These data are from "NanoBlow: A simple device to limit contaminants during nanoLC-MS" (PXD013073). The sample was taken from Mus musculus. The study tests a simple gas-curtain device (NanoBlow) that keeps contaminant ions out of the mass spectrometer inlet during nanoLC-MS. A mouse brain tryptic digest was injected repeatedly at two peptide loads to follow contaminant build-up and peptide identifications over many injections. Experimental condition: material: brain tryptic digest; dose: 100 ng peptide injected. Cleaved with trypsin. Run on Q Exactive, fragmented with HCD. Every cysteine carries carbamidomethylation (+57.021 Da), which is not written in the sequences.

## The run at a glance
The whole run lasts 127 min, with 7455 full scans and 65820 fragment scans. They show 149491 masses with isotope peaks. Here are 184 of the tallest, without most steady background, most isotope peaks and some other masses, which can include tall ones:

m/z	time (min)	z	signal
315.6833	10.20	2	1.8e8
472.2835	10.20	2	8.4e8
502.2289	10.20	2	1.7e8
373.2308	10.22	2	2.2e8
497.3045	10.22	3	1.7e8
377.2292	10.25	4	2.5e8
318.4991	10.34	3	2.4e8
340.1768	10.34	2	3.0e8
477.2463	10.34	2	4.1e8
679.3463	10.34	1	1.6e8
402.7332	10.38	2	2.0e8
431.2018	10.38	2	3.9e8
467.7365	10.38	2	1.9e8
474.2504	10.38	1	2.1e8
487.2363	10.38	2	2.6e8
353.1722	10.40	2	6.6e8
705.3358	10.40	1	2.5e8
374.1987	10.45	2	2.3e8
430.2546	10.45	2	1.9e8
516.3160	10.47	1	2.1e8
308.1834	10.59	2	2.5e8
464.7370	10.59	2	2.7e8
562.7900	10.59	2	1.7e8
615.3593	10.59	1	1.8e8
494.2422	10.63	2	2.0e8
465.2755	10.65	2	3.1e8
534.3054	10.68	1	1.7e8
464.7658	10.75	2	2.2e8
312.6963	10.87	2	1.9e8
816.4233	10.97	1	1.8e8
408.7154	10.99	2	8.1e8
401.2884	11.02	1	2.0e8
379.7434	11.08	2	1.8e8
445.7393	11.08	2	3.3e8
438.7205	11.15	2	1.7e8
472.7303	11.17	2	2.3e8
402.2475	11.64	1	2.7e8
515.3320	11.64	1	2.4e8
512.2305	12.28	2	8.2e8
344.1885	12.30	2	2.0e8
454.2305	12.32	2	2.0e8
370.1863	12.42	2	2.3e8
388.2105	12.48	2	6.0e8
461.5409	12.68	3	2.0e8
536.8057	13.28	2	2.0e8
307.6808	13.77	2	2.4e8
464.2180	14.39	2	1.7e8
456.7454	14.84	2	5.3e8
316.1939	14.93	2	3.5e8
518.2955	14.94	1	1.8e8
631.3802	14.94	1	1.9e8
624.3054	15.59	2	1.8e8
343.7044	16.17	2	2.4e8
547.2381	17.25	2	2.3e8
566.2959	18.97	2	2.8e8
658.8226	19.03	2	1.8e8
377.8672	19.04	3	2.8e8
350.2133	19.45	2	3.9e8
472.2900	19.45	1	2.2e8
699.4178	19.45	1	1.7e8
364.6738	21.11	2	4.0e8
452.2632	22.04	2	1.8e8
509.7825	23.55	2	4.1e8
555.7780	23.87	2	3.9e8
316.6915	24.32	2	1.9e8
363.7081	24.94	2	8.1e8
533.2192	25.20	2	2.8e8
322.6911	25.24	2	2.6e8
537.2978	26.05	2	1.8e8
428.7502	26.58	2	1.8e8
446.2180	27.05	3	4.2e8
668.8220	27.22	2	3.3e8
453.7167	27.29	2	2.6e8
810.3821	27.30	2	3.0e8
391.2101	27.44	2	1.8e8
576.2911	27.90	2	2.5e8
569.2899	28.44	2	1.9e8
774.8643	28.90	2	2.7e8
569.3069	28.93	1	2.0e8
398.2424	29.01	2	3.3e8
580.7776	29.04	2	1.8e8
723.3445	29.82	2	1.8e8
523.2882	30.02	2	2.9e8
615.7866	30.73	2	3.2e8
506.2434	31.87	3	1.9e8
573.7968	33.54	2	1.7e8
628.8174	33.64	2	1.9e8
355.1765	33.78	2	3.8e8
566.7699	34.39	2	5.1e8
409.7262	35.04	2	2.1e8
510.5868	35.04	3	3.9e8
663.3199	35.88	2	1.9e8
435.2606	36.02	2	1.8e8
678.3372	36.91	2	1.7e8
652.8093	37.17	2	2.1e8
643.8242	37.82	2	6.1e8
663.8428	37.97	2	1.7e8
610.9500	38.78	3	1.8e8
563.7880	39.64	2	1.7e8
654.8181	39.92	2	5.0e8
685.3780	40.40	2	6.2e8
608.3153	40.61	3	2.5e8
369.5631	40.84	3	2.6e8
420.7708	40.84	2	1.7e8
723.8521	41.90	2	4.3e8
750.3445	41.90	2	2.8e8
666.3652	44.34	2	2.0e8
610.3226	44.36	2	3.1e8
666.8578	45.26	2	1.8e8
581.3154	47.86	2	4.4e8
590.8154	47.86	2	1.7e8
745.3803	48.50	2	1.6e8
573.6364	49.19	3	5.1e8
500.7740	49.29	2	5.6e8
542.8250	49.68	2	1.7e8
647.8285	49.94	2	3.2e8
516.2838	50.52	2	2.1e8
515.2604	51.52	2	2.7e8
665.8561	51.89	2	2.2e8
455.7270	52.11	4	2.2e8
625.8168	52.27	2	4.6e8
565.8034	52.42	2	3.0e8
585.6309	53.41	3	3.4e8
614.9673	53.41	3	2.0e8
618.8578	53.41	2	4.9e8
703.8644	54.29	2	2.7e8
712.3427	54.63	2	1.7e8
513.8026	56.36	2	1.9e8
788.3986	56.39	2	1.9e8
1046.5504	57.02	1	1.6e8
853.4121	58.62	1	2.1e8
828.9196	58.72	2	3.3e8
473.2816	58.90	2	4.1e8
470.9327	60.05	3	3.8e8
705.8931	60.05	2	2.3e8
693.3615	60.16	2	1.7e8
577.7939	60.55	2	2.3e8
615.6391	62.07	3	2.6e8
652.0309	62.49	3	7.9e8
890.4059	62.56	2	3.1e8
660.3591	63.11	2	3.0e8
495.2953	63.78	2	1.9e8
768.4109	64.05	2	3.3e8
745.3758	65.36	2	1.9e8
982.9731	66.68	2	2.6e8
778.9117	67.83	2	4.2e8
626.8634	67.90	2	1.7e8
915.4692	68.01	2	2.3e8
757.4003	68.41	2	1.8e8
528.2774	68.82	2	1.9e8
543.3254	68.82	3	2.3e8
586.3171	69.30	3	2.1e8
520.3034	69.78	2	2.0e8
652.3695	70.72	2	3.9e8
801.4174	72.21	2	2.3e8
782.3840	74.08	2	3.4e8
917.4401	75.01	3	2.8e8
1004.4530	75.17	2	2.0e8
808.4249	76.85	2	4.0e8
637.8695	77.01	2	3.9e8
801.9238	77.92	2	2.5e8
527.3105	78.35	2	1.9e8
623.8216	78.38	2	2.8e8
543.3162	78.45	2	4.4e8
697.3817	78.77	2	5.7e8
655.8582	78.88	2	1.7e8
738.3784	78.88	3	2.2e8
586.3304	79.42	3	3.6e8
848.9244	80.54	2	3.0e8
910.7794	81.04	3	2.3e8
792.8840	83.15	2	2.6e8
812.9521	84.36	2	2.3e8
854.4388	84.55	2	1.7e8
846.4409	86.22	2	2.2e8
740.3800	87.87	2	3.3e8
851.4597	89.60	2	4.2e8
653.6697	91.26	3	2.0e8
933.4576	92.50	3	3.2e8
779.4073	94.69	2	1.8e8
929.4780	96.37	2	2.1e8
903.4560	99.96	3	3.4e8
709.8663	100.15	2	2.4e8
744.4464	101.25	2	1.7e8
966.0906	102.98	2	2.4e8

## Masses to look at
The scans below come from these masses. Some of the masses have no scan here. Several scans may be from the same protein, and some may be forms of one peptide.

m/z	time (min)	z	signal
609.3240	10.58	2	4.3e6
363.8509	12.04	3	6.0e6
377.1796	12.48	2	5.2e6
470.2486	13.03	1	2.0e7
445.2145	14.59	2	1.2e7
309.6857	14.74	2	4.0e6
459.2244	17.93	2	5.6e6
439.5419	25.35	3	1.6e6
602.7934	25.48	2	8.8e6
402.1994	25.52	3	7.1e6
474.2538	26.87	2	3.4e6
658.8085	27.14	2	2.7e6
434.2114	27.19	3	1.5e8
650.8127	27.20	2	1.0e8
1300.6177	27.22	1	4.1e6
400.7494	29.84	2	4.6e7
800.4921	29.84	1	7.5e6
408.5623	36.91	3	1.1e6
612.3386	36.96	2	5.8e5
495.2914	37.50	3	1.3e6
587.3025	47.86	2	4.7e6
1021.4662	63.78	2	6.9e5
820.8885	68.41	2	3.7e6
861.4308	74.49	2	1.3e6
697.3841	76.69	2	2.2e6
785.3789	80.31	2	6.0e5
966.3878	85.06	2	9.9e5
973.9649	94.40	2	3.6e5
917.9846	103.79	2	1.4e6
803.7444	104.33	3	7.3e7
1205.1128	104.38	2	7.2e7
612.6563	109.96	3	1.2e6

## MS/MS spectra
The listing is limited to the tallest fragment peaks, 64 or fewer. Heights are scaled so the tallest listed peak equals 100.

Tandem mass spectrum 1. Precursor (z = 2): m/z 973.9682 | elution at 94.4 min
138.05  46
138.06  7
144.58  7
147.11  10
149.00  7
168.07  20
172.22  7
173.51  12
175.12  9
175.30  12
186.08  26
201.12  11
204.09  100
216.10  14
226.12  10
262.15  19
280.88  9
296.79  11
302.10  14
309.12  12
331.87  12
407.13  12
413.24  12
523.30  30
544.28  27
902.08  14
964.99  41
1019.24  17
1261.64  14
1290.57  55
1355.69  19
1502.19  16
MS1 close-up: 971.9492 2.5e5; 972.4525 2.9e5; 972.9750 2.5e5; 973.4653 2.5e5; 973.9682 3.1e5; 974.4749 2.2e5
Interpretation: unidentified

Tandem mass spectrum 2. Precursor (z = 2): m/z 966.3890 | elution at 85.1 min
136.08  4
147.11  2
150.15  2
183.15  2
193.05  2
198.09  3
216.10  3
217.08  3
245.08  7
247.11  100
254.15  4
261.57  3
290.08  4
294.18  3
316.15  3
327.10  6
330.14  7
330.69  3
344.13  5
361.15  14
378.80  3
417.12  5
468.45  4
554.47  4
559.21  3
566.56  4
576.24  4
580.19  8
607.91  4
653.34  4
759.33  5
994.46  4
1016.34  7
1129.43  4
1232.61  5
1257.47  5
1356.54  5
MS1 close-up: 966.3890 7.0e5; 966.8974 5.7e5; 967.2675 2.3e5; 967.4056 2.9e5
Interpretation: DEGDYFCELQVSGANPM (99%)
Fragment assignments: y2 at 247.11; y3 at 361.15; y6 at 576.24; b2 at 245.08; b4 at 417.12; b5 at 580.19; b8 at 1016.34; b9 at 1129.43; b10 at 1257.47; b11 at 1356.54; y3-NH3 at 344.13; y6-NH3 at 559.21; a2 at 217.08; internal-SGA-H2O at 198.09; internal-SGA at 216.10; internal-CE at 290.08; internal-SGAN at 330.14; Y immonium at 136.08

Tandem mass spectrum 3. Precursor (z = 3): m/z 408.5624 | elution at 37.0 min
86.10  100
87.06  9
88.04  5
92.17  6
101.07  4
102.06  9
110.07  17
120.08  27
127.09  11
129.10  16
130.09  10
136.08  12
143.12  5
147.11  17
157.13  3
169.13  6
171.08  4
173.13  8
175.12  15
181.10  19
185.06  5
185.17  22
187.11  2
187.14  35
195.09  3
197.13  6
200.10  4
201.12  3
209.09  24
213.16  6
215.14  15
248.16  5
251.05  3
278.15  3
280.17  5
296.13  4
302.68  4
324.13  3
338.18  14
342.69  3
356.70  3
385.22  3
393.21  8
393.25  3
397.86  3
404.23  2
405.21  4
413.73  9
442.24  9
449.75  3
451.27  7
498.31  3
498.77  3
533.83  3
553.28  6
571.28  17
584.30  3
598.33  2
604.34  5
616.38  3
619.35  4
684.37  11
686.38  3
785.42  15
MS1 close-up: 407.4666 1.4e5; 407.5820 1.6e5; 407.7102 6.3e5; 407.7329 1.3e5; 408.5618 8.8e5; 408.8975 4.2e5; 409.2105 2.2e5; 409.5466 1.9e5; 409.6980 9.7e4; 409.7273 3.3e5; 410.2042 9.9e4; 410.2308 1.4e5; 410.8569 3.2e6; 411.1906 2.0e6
Interpretation: EPVITLEGHTK (99%)
Fragment assignments: y1 at 147.11; y2 at 248.16; y3 at 385.22; y4 at 442.24; y5 at 571.28; y6 at 684.37; y6^2+ at 342.69; y7 at 785.42; y7^2+ at 393.21; y8^2+ at 449.75; y1-H2O at 129.10; y1-NH3 at 130.09; y5-H2O at 553.28; b2-H2O at 209.09; a1 at 102.06; internal-PV-CO at 169.13; internal-VI-CO at 185.17; internal-IT-CO at 187.14; internal-GH at 195.09; internal-PV at 197.13; internal-VI at 213.16; internal-IT at 215.14; internal-EGH at 324.13; L/I immonium at 86.10; H immonium at 110.07

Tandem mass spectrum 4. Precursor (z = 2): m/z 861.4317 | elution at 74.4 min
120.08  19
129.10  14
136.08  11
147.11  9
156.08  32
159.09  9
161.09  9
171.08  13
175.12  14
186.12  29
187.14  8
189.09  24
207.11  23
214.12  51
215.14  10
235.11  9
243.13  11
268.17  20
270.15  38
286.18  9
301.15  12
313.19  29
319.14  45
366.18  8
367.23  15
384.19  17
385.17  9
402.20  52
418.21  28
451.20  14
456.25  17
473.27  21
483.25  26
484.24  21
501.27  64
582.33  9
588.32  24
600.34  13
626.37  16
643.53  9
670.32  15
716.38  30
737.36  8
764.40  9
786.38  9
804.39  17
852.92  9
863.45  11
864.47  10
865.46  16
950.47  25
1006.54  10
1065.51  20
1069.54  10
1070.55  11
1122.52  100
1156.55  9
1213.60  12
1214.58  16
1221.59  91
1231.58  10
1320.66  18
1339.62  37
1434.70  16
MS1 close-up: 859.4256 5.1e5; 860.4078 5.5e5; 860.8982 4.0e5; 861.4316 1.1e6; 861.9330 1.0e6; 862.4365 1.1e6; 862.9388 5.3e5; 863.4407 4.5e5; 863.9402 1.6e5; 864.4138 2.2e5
Interpretation: TSVNVVGDSFGAGIVYH (99%)
Fragment assignments: y1 at 156.08; y2 at 319.14; y3 at 418.21; y5 at 588.32; y7 at 716.38; y8 at 863.45; y9 at 950.47; y10 at 1065.51; y11 at 1122.52; y12 at 1221.59; y13 at 1320.66; y14 at 1434.70; b2 at 189.09; b4 at 402.20; b5 at 501.27; b6 at 600.34; b2-H2O at 171.08; b3-H2O at 270.15; b4-H2O at 384.19; b4-NH3 at 385.17; b5-H2O at 483.25; b5-NH3 at 484.24; b6-H2O at 582.33; a2 at 161.09; a5 at 473.27; prec-NH3^2+ at 852.92; internal-VN-CO at 186.12; internal-SF-CO at 207.11; internal-VN at 214.12; internal-SF at 235.11; internal-SVN at 301.15; internal-VNV at 313.19; F immonium at 120.08; Y immonium at 136.08

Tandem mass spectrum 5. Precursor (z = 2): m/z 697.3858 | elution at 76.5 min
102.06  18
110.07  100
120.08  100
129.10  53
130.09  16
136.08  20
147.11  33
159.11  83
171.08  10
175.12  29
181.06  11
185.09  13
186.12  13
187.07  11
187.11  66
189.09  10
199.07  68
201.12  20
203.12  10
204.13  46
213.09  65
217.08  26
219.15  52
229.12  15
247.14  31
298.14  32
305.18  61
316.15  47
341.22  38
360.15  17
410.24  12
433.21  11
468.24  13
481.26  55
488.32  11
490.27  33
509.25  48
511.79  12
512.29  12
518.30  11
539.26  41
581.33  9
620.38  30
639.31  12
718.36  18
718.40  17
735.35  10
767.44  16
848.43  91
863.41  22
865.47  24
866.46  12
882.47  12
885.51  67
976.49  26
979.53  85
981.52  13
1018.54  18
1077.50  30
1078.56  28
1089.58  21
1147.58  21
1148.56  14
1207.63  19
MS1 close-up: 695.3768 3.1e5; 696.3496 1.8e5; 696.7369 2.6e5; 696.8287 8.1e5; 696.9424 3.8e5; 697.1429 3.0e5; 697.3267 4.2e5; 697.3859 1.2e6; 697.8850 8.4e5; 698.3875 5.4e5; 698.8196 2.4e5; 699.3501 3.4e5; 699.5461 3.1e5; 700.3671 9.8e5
Interpretation: Q[Ammonia-loss]LFHPEQLITGK (70%)
Fragment assignments: y1 at 147.11; y2 at 204.13; y3 at 305.18; y8 at 885.51; y9^2+ at 511.79; b4 at 509.25; b6 at 735.35; b7 at 863.41; b8 at 976.49; b9 at 1089.58; y1-H2O at 129.10; y1-NH3 at 130.09; y2-H2O at 186.12; y2-NH3 at 187.11; a4 at 481.26; internal-PEQL at 468.24; internal-PEQLI at 581.33; E immonium at 102.06; H immonium at 110.07; F immonium at 120.08; y9^2+ iso1 at 512.29

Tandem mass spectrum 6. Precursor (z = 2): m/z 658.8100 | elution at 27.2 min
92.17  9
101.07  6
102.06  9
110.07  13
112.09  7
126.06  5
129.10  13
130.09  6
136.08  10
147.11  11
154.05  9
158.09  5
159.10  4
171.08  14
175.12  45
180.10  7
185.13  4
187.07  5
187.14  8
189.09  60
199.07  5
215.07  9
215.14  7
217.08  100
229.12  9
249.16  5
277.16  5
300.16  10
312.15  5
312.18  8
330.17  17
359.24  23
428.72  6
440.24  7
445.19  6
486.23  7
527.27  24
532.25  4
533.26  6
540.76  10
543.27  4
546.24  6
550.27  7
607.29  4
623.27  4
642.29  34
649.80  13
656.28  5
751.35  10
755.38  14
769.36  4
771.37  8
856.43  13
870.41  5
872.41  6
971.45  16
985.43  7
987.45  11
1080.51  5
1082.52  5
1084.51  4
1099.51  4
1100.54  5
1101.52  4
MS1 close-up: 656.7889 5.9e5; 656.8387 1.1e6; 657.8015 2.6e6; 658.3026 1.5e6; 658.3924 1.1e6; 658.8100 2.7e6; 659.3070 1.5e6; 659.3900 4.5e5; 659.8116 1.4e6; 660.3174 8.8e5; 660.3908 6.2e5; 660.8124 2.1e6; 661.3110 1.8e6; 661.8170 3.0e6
Interpretation: none found

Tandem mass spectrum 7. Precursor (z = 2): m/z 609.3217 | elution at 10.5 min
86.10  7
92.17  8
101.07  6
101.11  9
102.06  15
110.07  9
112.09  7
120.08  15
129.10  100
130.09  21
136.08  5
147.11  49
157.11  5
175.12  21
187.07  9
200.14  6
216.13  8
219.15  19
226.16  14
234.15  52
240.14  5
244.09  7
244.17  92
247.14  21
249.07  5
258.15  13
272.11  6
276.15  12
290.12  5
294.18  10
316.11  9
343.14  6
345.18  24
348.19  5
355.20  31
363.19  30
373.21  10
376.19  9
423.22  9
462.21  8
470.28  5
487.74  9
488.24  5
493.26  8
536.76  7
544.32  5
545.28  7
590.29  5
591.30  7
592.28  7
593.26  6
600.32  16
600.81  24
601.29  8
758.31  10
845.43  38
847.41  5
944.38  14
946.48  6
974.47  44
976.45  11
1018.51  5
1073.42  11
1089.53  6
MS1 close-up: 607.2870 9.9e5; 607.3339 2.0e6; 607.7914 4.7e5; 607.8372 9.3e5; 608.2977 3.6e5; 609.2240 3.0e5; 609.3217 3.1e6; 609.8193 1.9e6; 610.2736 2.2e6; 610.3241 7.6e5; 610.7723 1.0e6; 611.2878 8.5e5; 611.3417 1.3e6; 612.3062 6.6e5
Interpretation: KANRPYDEPK (99%)
Fragment assignments: y1 at 147.11; y2 at 244.17; y3 at 373.21; y4 at 488.24; y9 at 1089.53; b2 at 200.14; b4 at 470.28; b7 at 845.43; b7^2+ at 423.22; b8 at 974.47; b8^2+ at 487.74; y1-H2O at 129.10; y1-NH3 at 130.09; y2-H2O at 226.16; y3-H2O at 355.20; a1 at 101.11; a8 at 946.48; prec-H2O^2+ at 600.32; prec-NH3^2+ at 600.81; E immonium at 102.06; R-NH3 immonium at 112.09; Y immonium at 136.08

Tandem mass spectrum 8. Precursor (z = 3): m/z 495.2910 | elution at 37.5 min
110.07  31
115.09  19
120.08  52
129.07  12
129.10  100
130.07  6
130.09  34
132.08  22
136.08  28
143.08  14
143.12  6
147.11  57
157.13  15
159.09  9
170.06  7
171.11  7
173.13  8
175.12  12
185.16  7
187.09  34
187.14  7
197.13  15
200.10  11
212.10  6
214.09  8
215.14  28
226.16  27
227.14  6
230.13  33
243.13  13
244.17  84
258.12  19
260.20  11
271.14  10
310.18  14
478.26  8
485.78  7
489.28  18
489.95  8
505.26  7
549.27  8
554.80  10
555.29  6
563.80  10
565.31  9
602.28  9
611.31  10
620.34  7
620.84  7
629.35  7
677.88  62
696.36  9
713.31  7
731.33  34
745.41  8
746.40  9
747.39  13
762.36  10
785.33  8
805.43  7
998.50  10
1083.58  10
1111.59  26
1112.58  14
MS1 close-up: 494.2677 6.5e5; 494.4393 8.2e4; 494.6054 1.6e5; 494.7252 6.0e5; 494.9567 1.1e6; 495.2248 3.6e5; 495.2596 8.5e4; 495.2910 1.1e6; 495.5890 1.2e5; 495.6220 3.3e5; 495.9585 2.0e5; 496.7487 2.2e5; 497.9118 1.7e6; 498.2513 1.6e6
Interpretation: KPVRPDQASFLPK isolated at M+1 (80%)
Fragment assignments: y1 at 147.11; y2 at 244.17; y11^2+ at 629.35; y12^2+ at 677.88; b2 at 226.16; b10^2+ at 563.80; b11^2+ at 620.34; y1-H2O at 129.10; y1-NH3 at 130.09; y2-NH3 at 227.14; y11-NH3^2+ at 620.84; b10-H2O^2+ at 554.80; b10-NH3^2+ at 555.29; prec-NH3^3+ at 489.28; internal-PVRPD at 565.31; F immonium at 120.08

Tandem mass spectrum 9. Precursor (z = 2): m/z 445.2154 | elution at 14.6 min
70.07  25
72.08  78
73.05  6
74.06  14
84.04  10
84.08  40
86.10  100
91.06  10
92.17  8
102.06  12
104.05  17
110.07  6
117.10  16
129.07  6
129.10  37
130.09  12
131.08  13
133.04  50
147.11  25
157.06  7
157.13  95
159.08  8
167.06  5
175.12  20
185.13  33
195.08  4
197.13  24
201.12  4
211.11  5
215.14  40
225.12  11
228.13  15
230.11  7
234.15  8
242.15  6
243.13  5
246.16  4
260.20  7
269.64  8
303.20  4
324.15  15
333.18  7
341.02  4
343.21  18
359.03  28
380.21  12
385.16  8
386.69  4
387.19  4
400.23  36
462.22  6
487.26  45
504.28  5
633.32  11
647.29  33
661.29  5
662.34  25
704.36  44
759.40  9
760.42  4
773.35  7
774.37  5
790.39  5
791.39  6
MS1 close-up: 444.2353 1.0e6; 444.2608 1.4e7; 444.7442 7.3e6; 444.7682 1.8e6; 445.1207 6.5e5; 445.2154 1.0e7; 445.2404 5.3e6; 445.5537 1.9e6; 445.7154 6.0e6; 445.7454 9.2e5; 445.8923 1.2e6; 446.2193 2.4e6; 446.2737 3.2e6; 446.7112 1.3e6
Interpretation: ELCSGPAR (99%)
Fragment assignments: y1 at 175.12; y2 at 246.16; y3 at 343.21; y4 at 400.23; y5 at 487.26; y6 at 647.29; y6^2+ at 324.15; b2 at 243.13; b2-H2O at 225.12; b3-H2O at 385.16; a1 at 102.06; a2 at 215.14; P immonium at 70.07; E-H2O immonium at 84.04; L/I immonium at 86.10; C(cam) immonium at 133.04
Another precursor seems to contribute: ALAENSGVK (2+), giving y1 at 147.11; b2 at 185.13; y3 at 303.20; y5 at 504.28; y6 at 633.32; y7 at 704.36

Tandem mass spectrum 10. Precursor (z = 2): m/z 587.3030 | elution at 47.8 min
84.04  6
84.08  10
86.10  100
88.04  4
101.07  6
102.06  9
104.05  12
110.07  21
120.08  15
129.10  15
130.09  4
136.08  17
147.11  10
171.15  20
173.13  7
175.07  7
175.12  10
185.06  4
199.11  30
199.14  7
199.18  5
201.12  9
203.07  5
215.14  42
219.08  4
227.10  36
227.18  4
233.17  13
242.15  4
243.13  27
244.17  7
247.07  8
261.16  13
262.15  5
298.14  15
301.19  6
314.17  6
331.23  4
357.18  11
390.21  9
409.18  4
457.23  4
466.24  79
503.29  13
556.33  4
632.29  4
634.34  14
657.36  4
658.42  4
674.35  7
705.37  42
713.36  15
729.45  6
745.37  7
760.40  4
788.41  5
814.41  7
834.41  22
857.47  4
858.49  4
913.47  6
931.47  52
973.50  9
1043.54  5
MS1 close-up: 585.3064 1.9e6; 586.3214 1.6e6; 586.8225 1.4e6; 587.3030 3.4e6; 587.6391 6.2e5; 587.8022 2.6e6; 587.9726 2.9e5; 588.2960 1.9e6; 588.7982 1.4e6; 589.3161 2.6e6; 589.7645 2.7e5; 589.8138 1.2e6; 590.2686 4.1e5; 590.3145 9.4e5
Interpretation: IEPEAMLQSR (99%)
Fragment assignments: y1 at 175.12; y2 at 262.15; y3 at 390.21; y4 at 503.29; y5 at 634.34; y6 at 705.37; y7 at 834.41; y8 at 931.47; y8^2+ at 466.24; b2 at 243.13; y8-H2O^2+ at 457.23; a2 at 215.14; internal-EP-CO at 199.11; internal-EP at 227.10; internal-LQ at 242.15; internal-PEA at 298.14; E-H2O immonium at 84.04; L/I immonium at 86.10; Q immonium at 101.07; E immonium at 102.06; M immonium at 104.05

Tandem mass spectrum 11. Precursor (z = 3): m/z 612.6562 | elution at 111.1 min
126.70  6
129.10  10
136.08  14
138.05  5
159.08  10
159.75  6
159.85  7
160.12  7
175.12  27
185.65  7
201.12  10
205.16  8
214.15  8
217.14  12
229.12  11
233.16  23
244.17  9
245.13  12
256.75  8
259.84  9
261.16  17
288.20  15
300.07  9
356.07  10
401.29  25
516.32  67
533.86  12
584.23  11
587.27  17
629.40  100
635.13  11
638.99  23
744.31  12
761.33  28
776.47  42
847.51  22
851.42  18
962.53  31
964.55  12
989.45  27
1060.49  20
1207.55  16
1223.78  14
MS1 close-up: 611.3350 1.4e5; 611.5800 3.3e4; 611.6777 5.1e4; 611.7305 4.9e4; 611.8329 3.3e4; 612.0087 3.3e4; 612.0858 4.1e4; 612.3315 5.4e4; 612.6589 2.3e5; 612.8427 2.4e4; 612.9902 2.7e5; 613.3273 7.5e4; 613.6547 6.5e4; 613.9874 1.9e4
Interpretation: KN[Deamidated]DEVSSLDAFLDLIR (95%)
Fragment assignments: y1 at 175.12; y2 at 288.20; y3 at 401.29; y4 at 516.32; y5 at 629.40; y6 at 776.47; y7 at 847.51; y8 at 962.53; b5 at 587.27; b7 at 761.33; b9 at 989.45; b10 at 1060.49; b11 at 1207.55; b7-NH3 at 744.31; internal-SL at 201.12; internal-EV at 229.12; internal-FL-CO at 233.16; internal-FL at 261.16

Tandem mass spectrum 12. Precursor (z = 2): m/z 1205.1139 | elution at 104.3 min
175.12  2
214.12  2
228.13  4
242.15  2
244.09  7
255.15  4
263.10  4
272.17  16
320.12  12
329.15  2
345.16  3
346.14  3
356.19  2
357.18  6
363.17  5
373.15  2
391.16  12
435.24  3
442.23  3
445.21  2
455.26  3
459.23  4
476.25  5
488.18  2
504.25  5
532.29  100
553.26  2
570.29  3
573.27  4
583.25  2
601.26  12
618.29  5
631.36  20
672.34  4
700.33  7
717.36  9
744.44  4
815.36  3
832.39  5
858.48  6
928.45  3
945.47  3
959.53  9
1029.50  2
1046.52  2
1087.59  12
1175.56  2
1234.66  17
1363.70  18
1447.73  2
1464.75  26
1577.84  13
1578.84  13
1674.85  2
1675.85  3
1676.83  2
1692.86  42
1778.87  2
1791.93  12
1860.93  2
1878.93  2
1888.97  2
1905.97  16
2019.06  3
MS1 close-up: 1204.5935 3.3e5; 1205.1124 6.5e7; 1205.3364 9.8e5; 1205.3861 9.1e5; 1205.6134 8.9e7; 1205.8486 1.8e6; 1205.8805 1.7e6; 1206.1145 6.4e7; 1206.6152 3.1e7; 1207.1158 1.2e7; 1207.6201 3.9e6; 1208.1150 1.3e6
Interpretation: FDGALNVDLTEFQTNLVPYPR (99%)
Fragment assignments: y1 at 175.12; y2 at 272.17; y3 at 435.24; y4 at 532.29; y5 at 631.36; y6 at 744.44; y7 at 858.48; y8 at 959.53; y9 at 1087.59; y10 at 1234.66; y11 at 1363.70; y12 at 1464.75; y13 at 1577.84; y14 at 1692.86; y15 at 1791.93; y16 at 1905.97; y17 at 2019.06; b2 at 263.10; b3 at 320.12; b4 at 391.16; b5 at 504.25; b6 at 618.29; b7 at 717.36; b8 at 832.39; b9 at 945.47; b10 at 1046.52; b11 at 1175.56; b16 at 1778.87; y2-NH3 at 255.15; y12-NH3 at 1447.73; y14-H2O at 1674.85; b4-H2O at 373.15; b6-NH3 at 601.26; b7-NH3 at 700.33; b8-NH3 at 815.36; b9-NH3 at 928.45; b10-NH3 at 1029.50; a4 at 363.17; a5 at 476.25; internal-NV at 214.12; internal-LN at 228.13; internal-GAL at 242.15; internal-DGA at 244.09; internal-NVD at 329.15; internal-GALN at 356.19; internal-DGAL at 357.18; internal-LNVD at 442.23; y13 iso1 at 1578.84; y14-H2O iso1 at 1675.85

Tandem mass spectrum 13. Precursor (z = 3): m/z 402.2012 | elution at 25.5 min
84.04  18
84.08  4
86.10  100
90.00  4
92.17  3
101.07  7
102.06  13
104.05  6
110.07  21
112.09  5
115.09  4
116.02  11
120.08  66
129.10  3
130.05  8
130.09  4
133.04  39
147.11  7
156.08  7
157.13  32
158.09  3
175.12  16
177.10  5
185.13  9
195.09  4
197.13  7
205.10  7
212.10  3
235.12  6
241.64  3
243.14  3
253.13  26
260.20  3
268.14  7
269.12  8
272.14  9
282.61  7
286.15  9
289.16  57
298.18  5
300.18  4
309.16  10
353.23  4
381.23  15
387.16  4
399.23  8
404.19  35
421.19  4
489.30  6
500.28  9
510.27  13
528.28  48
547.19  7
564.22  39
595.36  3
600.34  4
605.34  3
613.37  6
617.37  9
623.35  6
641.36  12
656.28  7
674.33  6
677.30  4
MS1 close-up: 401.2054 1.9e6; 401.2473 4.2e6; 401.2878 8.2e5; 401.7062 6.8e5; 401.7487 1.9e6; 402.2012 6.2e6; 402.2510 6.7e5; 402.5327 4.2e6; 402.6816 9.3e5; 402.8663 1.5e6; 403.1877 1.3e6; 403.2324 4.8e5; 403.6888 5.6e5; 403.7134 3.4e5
Interpretation: ERLELCDNR (99%)
Fragment assignments: y1 at 175.12; y2 at 289.16; y3 at 404.19; y4 at 564.22; y4^2+ at 282.61; y5 at 677.30; b2 at 286.15; b3 at 399.23; b4 at 528.28; b5 at 641.36; y1-NH3 at 158.09; y2-NH3 at 272.14; y3-NH3 at 387.16; y4-NH3 at 547.19; b2-H2O at 268.14; b2-NH3 at 269.12; b3-H2O at 381.23; b4-H2O at 510.27; b5-H2O at 623.35; a1 at 102.06; a4 at 500.28; a5 at 613.37; internal-LE at 243.14; E-H2O immonium at 84.04; L/I immonium at 86.10; R-NH3 immonium at 112.09; C(cam) immonium at 133.04

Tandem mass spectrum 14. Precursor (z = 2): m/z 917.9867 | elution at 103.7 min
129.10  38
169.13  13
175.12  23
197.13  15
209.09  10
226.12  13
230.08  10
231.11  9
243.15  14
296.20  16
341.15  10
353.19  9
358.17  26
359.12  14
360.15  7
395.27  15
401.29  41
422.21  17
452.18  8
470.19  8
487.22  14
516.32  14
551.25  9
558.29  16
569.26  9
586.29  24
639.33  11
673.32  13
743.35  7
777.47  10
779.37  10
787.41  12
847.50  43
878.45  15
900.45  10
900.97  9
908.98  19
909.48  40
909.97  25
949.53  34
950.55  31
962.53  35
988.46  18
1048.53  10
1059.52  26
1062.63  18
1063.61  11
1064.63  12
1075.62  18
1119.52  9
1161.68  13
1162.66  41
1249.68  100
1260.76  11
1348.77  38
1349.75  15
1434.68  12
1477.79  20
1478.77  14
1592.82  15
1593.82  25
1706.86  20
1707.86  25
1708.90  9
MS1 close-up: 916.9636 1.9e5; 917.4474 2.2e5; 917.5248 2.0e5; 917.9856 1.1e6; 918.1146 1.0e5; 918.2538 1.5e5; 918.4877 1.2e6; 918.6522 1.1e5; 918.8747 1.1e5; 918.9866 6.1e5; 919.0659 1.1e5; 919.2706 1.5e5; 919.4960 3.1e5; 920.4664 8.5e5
Compared with scan 11, this peptide measures about 0.99 Da lighter. Shared peaks include that scan's y1, y3, y4, y7 and y8. Moved by the same mass: that scan's b5 to 586.29, b9 to 988.46.
Interpretation: KNDEVSSLDAFLDLIR (99%)
Fragment assignments: y1 at 175.12; y3 at 401.29; y4 at 516.32; y7 at 847.50; y8 at 962.53; y9 at 1075.62; y10 at 1162.66; y11 at 1249.68; y13 at 1477.79; y14 at 1592.82; y15 at 1706.86; b2 at 243.15; b3 at 358.17; b4 at 487.22; b5 at 586.29; b6 at 673.32; b9 at 988.46; b13 at 1434.68; b2-NH3 at 226.12; b3-NH3 at 341.15; b4-NH3 at 470.19; b5-NH3 at 569.26; prec-H2O^2+ at 908.98; prec-NH3^2+ at 909.48; internal-ND at 230.08; internal-NDE at 359.12; y14 iso1 at 1593.82; y15 iso1 at 1707.86

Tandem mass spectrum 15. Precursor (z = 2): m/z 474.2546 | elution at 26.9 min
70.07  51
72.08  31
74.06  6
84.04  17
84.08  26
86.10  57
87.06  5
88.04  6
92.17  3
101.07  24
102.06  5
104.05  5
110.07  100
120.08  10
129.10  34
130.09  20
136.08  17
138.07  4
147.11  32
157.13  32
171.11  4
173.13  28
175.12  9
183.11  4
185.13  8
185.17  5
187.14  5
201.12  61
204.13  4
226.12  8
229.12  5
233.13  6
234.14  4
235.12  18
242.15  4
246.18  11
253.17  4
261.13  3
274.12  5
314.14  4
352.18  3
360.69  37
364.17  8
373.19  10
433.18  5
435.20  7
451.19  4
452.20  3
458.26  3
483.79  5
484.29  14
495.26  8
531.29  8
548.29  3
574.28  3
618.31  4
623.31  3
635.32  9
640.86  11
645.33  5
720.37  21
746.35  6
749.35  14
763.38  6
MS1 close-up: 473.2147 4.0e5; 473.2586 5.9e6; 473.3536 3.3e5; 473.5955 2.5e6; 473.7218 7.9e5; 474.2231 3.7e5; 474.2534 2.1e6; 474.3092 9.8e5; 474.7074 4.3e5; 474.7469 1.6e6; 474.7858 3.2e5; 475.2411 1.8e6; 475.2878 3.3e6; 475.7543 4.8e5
Interpretation: ALQSLACGK (99%)
Fragment assignments: y1 at 147.11; y2 at 204.13; y3 at 364.17; y4 at 435.20; y5 at 548.29; y6 at 635.32; y7 at 763.38; b2 at 185.13; y1-H2O at 129.10; y1-NH3 at 130.09; y7-NH3 at 746.35; y7-H2O^2+ at 373.19; a2 at 157.13; Q-NH3 immonium at 84.04; K-NH3 immonium at 84.08; L/I immonium at 86.10; Q immonium at 101.07

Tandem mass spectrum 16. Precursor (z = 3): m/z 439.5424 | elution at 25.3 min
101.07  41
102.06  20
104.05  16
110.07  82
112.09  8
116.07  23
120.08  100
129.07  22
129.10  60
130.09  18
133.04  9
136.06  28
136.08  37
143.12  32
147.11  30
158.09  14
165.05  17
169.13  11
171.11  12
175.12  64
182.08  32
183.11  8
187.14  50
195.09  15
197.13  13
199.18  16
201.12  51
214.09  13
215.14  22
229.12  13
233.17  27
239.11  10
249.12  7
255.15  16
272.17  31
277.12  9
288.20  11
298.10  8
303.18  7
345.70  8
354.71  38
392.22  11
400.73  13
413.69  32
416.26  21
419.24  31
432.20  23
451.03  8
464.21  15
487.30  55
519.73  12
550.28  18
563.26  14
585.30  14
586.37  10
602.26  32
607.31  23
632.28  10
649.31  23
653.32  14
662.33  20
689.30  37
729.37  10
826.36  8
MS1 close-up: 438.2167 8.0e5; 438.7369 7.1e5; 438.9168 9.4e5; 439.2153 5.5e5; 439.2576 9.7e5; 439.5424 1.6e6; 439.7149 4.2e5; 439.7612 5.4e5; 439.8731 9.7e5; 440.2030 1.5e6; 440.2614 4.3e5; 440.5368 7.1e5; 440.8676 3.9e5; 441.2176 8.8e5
Interpretation: IFETHGAEPCR (98%)
Fragment assignments: y1 at 175.12; y3 at 432.20; y5 at 632.28; y6 at 689.30; y7 at 826.36; y7^2+ at 413.69; y8^2+ at 464.21; y10^2+ at 602.26; y1-NH3 at 158.09; y9-H2O^2+ at 519.73; a2 at 233.17; E immonium at 102.06; H immonium at 110.07; R-NH3 immonium at 112.09; F immonium at 120.08; C(cam) immonium at 133.04

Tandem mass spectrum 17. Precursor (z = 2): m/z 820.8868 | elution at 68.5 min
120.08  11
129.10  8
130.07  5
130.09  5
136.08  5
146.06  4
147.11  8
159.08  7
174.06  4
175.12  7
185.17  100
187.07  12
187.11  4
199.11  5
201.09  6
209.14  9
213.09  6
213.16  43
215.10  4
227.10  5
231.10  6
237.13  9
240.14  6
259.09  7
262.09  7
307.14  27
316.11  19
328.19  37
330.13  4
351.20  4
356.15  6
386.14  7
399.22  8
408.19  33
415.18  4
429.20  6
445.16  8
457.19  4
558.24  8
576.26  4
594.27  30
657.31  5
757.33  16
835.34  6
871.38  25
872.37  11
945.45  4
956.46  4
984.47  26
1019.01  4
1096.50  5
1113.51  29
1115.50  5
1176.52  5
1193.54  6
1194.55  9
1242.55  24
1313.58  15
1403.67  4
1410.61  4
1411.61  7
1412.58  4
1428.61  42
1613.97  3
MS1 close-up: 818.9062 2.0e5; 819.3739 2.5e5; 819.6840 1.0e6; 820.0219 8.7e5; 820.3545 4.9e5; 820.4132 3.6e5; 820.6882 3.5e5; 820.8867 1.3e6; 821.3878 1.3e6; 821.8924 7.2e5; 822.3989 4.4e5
Interpretation: LVDAEELNYWTCK (99%)
Fragment assignments: y1 at 147.11; y2 at 307.14; y3 at 408.19; y4 at 594.27; y5 at 757.33; y6 at 871.38; y7 at 984.47; y8 at 1113.51; y9 at 1242.55; y10 at 1313.58; y11 at 1428.61; b2 at 213.16; b3 at 328.19; b4 at 399.22; b6 at 657.31; y1-H2O at 129.10; y1-NH3 at 130.09; y4-H2O at 576.26; y11-H2O at 1410.61; a2 at 185.17; internal-DA-CO at 159.08; internal-DA at 187.07; internal-VD-CO at 187.11; internal-AE at 201.09; internal-VD at 215.10; internal-EE-CO at 231.10; internal-EE at 259.09; internal-TC at 262.09; internal-DAE at 316.11; internal-AEE at 330.13; internal-VDAE at 415.18; internal-DAEE at 445.16; Y immonium at 136.08

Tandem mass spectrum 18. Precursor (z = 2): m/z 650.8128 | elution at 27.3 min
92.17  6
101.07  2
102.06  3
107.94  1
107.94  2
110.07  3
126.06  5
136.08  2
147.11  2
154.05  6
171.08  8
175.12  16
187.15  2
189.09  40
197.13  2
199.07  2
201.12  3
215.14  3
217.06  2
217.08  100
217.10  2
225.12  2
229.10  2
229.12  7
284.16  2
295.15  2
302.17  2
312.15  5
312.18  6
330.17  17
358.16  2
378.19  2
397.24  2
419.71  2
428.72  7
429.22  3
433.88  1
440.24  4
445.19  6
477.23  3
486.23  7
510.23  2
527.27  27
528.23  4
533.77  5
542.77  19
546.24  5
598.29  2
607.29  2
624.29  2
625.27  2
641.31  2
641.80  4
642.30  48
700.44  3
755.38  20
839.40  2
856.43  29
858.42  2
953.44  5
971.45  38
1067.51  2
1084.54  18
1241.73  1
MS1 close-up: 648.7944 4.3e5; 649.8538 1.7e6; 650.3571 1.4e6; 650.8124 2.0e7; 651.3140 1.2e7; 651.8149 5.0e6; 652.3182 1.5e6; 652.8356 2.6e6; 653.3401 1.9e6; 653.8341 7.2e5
Interpretation: SELDTIDSQHR (99%)
Fragment assignments: y1 at 175.12; y2 at 312.18; y3 at 440.24; y4 at 527.27; y5 at 642.30; y6 at 755.38; y6^2+ at 378.19; y7 at 856.43; y7^2+ at 428.72; y8 at 971.45; y8^2+ at 486.23; y9 at 1084.54; y9^2+ at 542.77; b2 at 217.08; b3 at 330.17; b4 at 445.19; b5 at 546.24; y2-NH3 at 295.15; y5-NH3 at 625.27; y7-NH3 at 839.40; y7-H2O^2+ at 419.71; y8-H2O at 953.44; y8-H2O^2+ at 477.23; y9-NH3 at 1067.51; y9-H2O^2+ at 533.77; y10-H2O^2+ at 598.29; b2-H2O at 199.07; b3-H2O at 312.15; b5-H2O at 528.23; b6-H2O at 641.31; a2 at 189.09; a3 at 302.17; prec-H2O^2+ at 641.80; internal-TI-CO at 187.15; internal-TI-H2O at 197.13; internal-LD-CO at 201.12; internal-TI at 215.14; internal-LD at 229.12; internal-ELD at 358.16; Q immonium at 101.07; E immonium at 102.06; H immonium at 110.07

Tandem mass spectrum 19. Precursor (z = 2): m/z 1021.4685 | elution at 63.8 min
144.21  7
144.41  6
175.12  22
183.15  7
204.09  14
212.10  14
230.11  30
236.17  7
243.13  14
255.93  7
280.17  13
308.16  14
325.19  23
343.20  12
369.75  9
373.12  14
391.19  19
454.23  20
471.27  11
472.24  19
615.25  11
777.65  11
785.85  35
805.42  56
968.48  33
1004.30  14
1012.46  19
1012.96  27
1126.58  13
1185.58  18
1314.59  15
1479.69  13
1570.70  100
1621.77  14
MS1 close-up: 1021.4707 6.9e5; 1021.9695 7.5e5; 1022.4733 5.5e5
Interpretation: QTLEPCDTEYPAFVSER (90%)
Fragment assignments: y1 at 175.12; y3 at 391.19; y7 at 805.42; y8 at 968.48; y13 at 1570.70; y13^2+ at 785.85; b2 at 230.11; b3 at 343.20; b4 at 472.24; b2-H2O at 212.10; b3-H2O at 325.19; b4-H2O at 454.23; prec-H2O^2+ at 1012.46; prec-NH3^2+ at 1012.96; internal-LE at 243.13; internal-PCD at 373.12

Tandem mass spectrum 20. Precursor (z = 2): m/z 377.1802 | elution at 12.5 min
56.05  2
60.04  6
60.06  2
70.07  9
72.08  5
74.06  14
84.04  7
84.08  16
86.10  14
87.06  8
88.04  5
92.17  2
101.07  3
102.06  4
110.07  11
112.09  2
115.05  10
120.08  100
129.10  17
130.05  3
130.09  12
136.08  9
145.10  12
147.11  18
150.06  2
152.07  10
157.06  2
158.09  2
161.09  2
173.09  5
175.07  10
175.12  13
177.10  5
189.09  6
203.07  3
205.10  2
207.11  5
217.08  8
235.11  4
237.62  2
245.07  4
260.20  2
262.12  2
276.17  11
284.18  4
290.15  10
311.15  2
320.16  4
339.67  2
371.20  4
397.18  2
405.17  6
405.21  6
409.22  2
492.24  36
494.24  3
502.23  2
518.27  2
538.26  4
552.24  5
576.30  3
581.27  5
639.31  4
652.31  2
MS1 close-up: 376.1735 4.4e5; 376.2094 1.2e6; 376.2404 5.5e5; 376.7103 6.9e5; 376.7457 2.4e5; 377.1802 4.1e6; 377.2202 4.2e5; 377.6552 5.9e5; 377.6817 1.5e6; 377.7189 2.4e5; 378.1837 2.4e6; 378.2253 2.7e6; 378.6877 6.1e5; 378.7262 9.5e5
Interpretation: GGFSETR (99%)
Fragment assignments: y1 at 175.12; y2 at 276.17; y3 at 405.21; y4 at 492.24; y5 at 639.31; y5^2+ at 320.16; b2 at 115.05; b3 at 262.12; y1-NH3 at 158.09; y4-H2O^2+ at 237.62; y5-H2O^2+ at 311.15; y6-H2O^2+ at 339.67; a2 at 87.06; internal-GF-CO at 177.10; internal-SE-CO at 189.09; internal-GF at 205.10; internal-FS-CO at 207.11; internal-SE at 217.08; internal-FS at 235.11; S immonium at 60.04; T immonium at 74.06; E-H2O immonium at 84.04; E immonium at 102.06; R-NH3 immonium at 112.09; F immonium at 120.08

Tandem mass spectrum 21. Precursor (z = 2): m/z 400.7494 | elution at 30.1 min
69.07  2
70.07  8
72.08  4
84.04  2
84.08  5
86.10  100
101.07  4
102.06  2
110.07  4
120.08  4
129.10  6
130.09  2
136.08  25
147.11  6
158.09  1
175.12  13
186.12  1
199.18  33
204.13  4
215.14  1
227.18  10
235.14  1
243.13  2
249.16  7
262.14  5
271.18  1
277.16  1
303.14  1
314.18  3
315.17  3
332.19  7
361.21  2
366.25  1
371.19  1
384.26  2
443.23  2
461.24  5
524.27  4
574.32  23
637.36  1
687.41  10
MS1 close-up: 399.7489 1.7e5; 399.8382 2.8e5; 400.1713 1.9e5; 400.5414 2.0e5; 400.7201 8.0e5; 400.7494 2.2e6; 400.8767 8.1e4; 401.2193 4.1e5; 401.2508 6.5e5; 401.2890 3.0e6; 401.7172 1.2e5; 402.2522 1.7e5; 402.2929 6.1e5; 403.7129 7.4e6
Interpretation: ILLEQGK (98%)
Fragment assignments: y1 at 147.11; y2 at 204.13; y3 at 332.19; y4 at 461.24; y5 at 574.32; y6 at 687.41; b2 at 227.18; y1-H2O at 129.10; y1-NH3 at 130.09; y2-H2O at 186.12; y3-H2O at 314.18; y3-NH3 at 315.17; y4-H2O at 443.23; b6-NH3 at 637.36; a2 at 199.18; internal-LE-CO at 215.14; internal-LE at 243.13; internal-LEQ at 371.19; E-H2O immonium at 84.04; K-NH3 immonium at 84.08; L/I immonium at 86.10; Q immonium at 101.07; E immonium at 102.06

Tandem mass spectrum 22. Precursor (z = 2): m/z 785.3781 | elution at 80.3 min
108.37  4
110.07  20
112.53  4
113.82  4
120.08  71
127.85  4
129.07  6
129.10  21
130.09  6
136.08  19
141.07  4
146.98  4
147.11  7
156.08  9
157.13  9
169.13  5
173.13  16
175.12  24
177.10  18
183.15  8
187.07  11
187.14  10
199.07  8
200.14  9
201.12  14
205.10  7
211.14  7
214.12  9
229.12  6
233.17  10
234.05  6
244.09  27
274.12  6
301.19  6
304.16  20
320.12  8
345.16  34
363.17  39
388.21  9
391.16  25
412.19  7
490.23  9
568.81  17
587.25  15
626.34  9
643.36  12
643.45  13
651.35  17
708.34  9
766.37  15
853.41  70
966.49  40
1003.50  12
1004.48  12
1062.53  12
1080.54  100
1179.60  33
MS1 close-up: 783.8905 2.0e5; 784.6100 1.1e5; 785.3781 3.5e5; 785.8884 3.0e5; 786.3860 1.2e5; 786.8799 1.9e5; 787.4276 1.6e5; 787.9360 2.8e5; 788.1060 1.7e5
Interpretation: ADGFVNLSDFTVER (99%)
Fragment assignments: y1 at 175.12; y2 at 304.16; y5 at 651.35; y6 at 766.37; y7 at 853.41; y8 at 966.49; y9 at 1080.54; y10 at 1179.60; b2 at 187.07; b3 at 244.09; b4 at 391.16; b5 at 490.23; y9-H2O at 1062.53; b6-NH3 at 587.25; a4 at 363.17; internal-LS-CO at 173.13; internal-GF-CO at 177.10; internal-LS at 201.12; internal-GF at 205.10; internal-VN at 214.12; internal-VE at 229.12; internal-DGF at 320.12; F immonium at 120.08

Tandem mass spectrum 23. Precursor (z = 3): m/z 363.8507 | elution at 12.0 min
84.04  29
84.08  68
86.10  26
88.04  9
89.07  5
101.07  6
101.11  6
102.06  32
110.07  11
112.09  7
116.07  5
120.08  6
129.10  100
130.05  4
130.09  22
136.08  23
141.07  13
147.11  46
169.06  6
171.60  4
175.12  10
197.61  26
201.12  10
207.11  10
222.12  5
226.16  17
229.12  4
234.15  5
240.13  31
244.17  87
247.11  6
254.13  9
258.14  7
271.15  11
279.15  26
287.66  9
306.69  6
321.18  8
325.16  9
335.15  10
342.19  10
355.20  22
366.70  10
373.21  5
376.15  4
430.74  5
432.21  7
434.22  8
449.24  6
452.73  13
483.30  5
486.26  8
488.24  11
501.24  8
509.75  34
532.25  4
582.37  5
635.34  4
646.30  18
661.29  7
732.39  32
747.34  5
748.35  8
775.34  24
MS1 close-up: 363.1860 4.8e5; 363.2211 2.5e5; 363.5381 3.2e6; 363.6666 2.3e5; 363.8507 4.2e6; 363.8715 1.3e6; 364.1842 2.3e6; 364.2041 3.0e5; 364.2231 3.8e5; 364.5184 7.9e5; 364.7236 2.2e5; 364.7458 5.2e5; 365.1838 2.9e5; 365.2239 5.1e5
Compared with scan 7, the neutral mass is about 128.10 Da lighter. Shared peaks include scan 7's y1, y2, y3 and y4. Shifted by that mass: scan 7's b4 to 342.19 (b3 here).
Interpretation: ANRPYDEPK (99%)
Fragment assignments: y1 at 147.11; y2 at 244.17; y3 at 373.21; y4 at 488.24; y6 at 748.35; y7^2+ at 452.73; y8^2+ at 509.75; b3 at 342.19; b3^2+ at 171.60; y1-H2O at 129.10; y1-NH3 at 130.09; y2-H2O at 226.16; y3-H2O at 355.20; y8-NH3^2+ at 501.24; b2-NH3 at 169.06; b3-NH3 at 325.16; internal-PYD at 376.15; internal-RPYD at 532.25; E-H2O immonium at 84.04; K-NH3 immonium at 84.08; D immonium at 88.04; K immonium at 101.11; E immonium at 102.06; R-NH3 immonium at 112.09; Y immonium at 136.08

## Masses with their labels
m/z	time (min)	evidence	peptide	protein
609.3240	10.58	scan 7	KANRPYDEPK	Calb2
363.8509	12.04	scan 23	ANRPYDEPK	Calb2
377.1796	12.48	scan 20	GGFSETR	Epb41l1
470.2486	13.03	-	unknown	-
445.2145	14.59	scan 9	ELCSGPAR	Rtn1
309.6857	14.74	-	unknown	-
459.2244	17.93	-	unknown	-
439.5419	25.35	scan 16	IFETHGAEPCR	Epb41l1
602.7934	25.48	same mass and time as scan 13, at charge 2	ERLELCDNR	Uqcrh
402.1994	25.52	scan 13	ERLELCDNR	Uqcrh
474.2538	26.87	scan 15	ALQSLACGK	Cul3
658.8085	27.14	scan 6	unknown	-
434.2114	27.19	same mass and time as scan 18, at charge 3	SELDTIDSQHR	Slc1a2
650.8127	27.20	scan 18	SELDTIDSQHR	Slc1a2
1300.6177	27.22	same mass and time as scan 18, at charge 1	SELDTIDSQHR	Slc1a2
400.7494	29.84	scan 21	ILLEQGK	Cs (or a close relative)
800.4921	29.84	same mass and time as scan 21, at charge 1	ILLEQGK	Cs (or a close relative)
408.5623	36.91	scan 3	EPVITLEGHTK	Coro1a
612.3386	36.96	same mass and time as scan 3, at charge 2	EPVITLEGHTK	Coro1a
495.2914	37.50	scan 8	KPVRPDQASFLPK isolated at M+1 (uncertain)	Epb41l1, if the peptide is right
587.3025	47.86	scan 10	IEPEAMLQSR	Epb41l1
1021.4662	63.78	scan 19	QTLEPCDTEYPAFVSER	Cacna2d3
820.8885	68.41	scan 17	LVDAEELNYWTCK	Acsl6
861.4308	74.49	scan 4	TSVNVVGDSFGAGIVYH	Slc1a2
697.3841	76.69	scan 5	Q[Ammonia-loss]LFHPEQLITGK (uncertain)	Tuba1a (or a close relative), if the peptide is right
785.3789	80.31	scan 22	ADGFVNLSDFTVER	Ipcef1 (or a close relative)
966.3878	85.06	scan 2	DEGDYFCELQVSGANPM	Thy1
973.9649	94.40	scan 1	unknown	-
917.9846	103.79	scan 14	KNDEVSSLDAFLDLIR	Slc1a2
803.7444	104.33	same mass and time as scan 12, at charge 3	FDGALNVDLTEFQTNLVPYPR	Tuba1a (or a close relative)
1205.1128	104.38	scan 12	FDGALNVDLTEFQTNLVPYPR	Tuba1a (or a close relative)
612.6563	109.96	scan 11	KN[Deamidated]DEVSSLDAFLDLIR	Slc1a2

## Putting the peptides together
- Scans 4, 11, 14 and 18: 3 peptides of Excitatory amino acid transporter 2 (Slc1a2, P43006). These scans cover residues 158-173, 478-494 and 498-508 of its 572 residues.
- Scans 7 and 23: 2 peptides of Calretinin (Calb2, Q08331). These scans cover residues 142-151 of its 271 residues.
- Scans 10, 16 and 20: 3 peptides of Erythrocyte membrane protein band 4.1 like 1 (Epb41l1, E9PV14). These scans cover residues 1092-1102, 1387-1396 and 1492-1498 of its 1556 residues. Scan 8 may belong here too.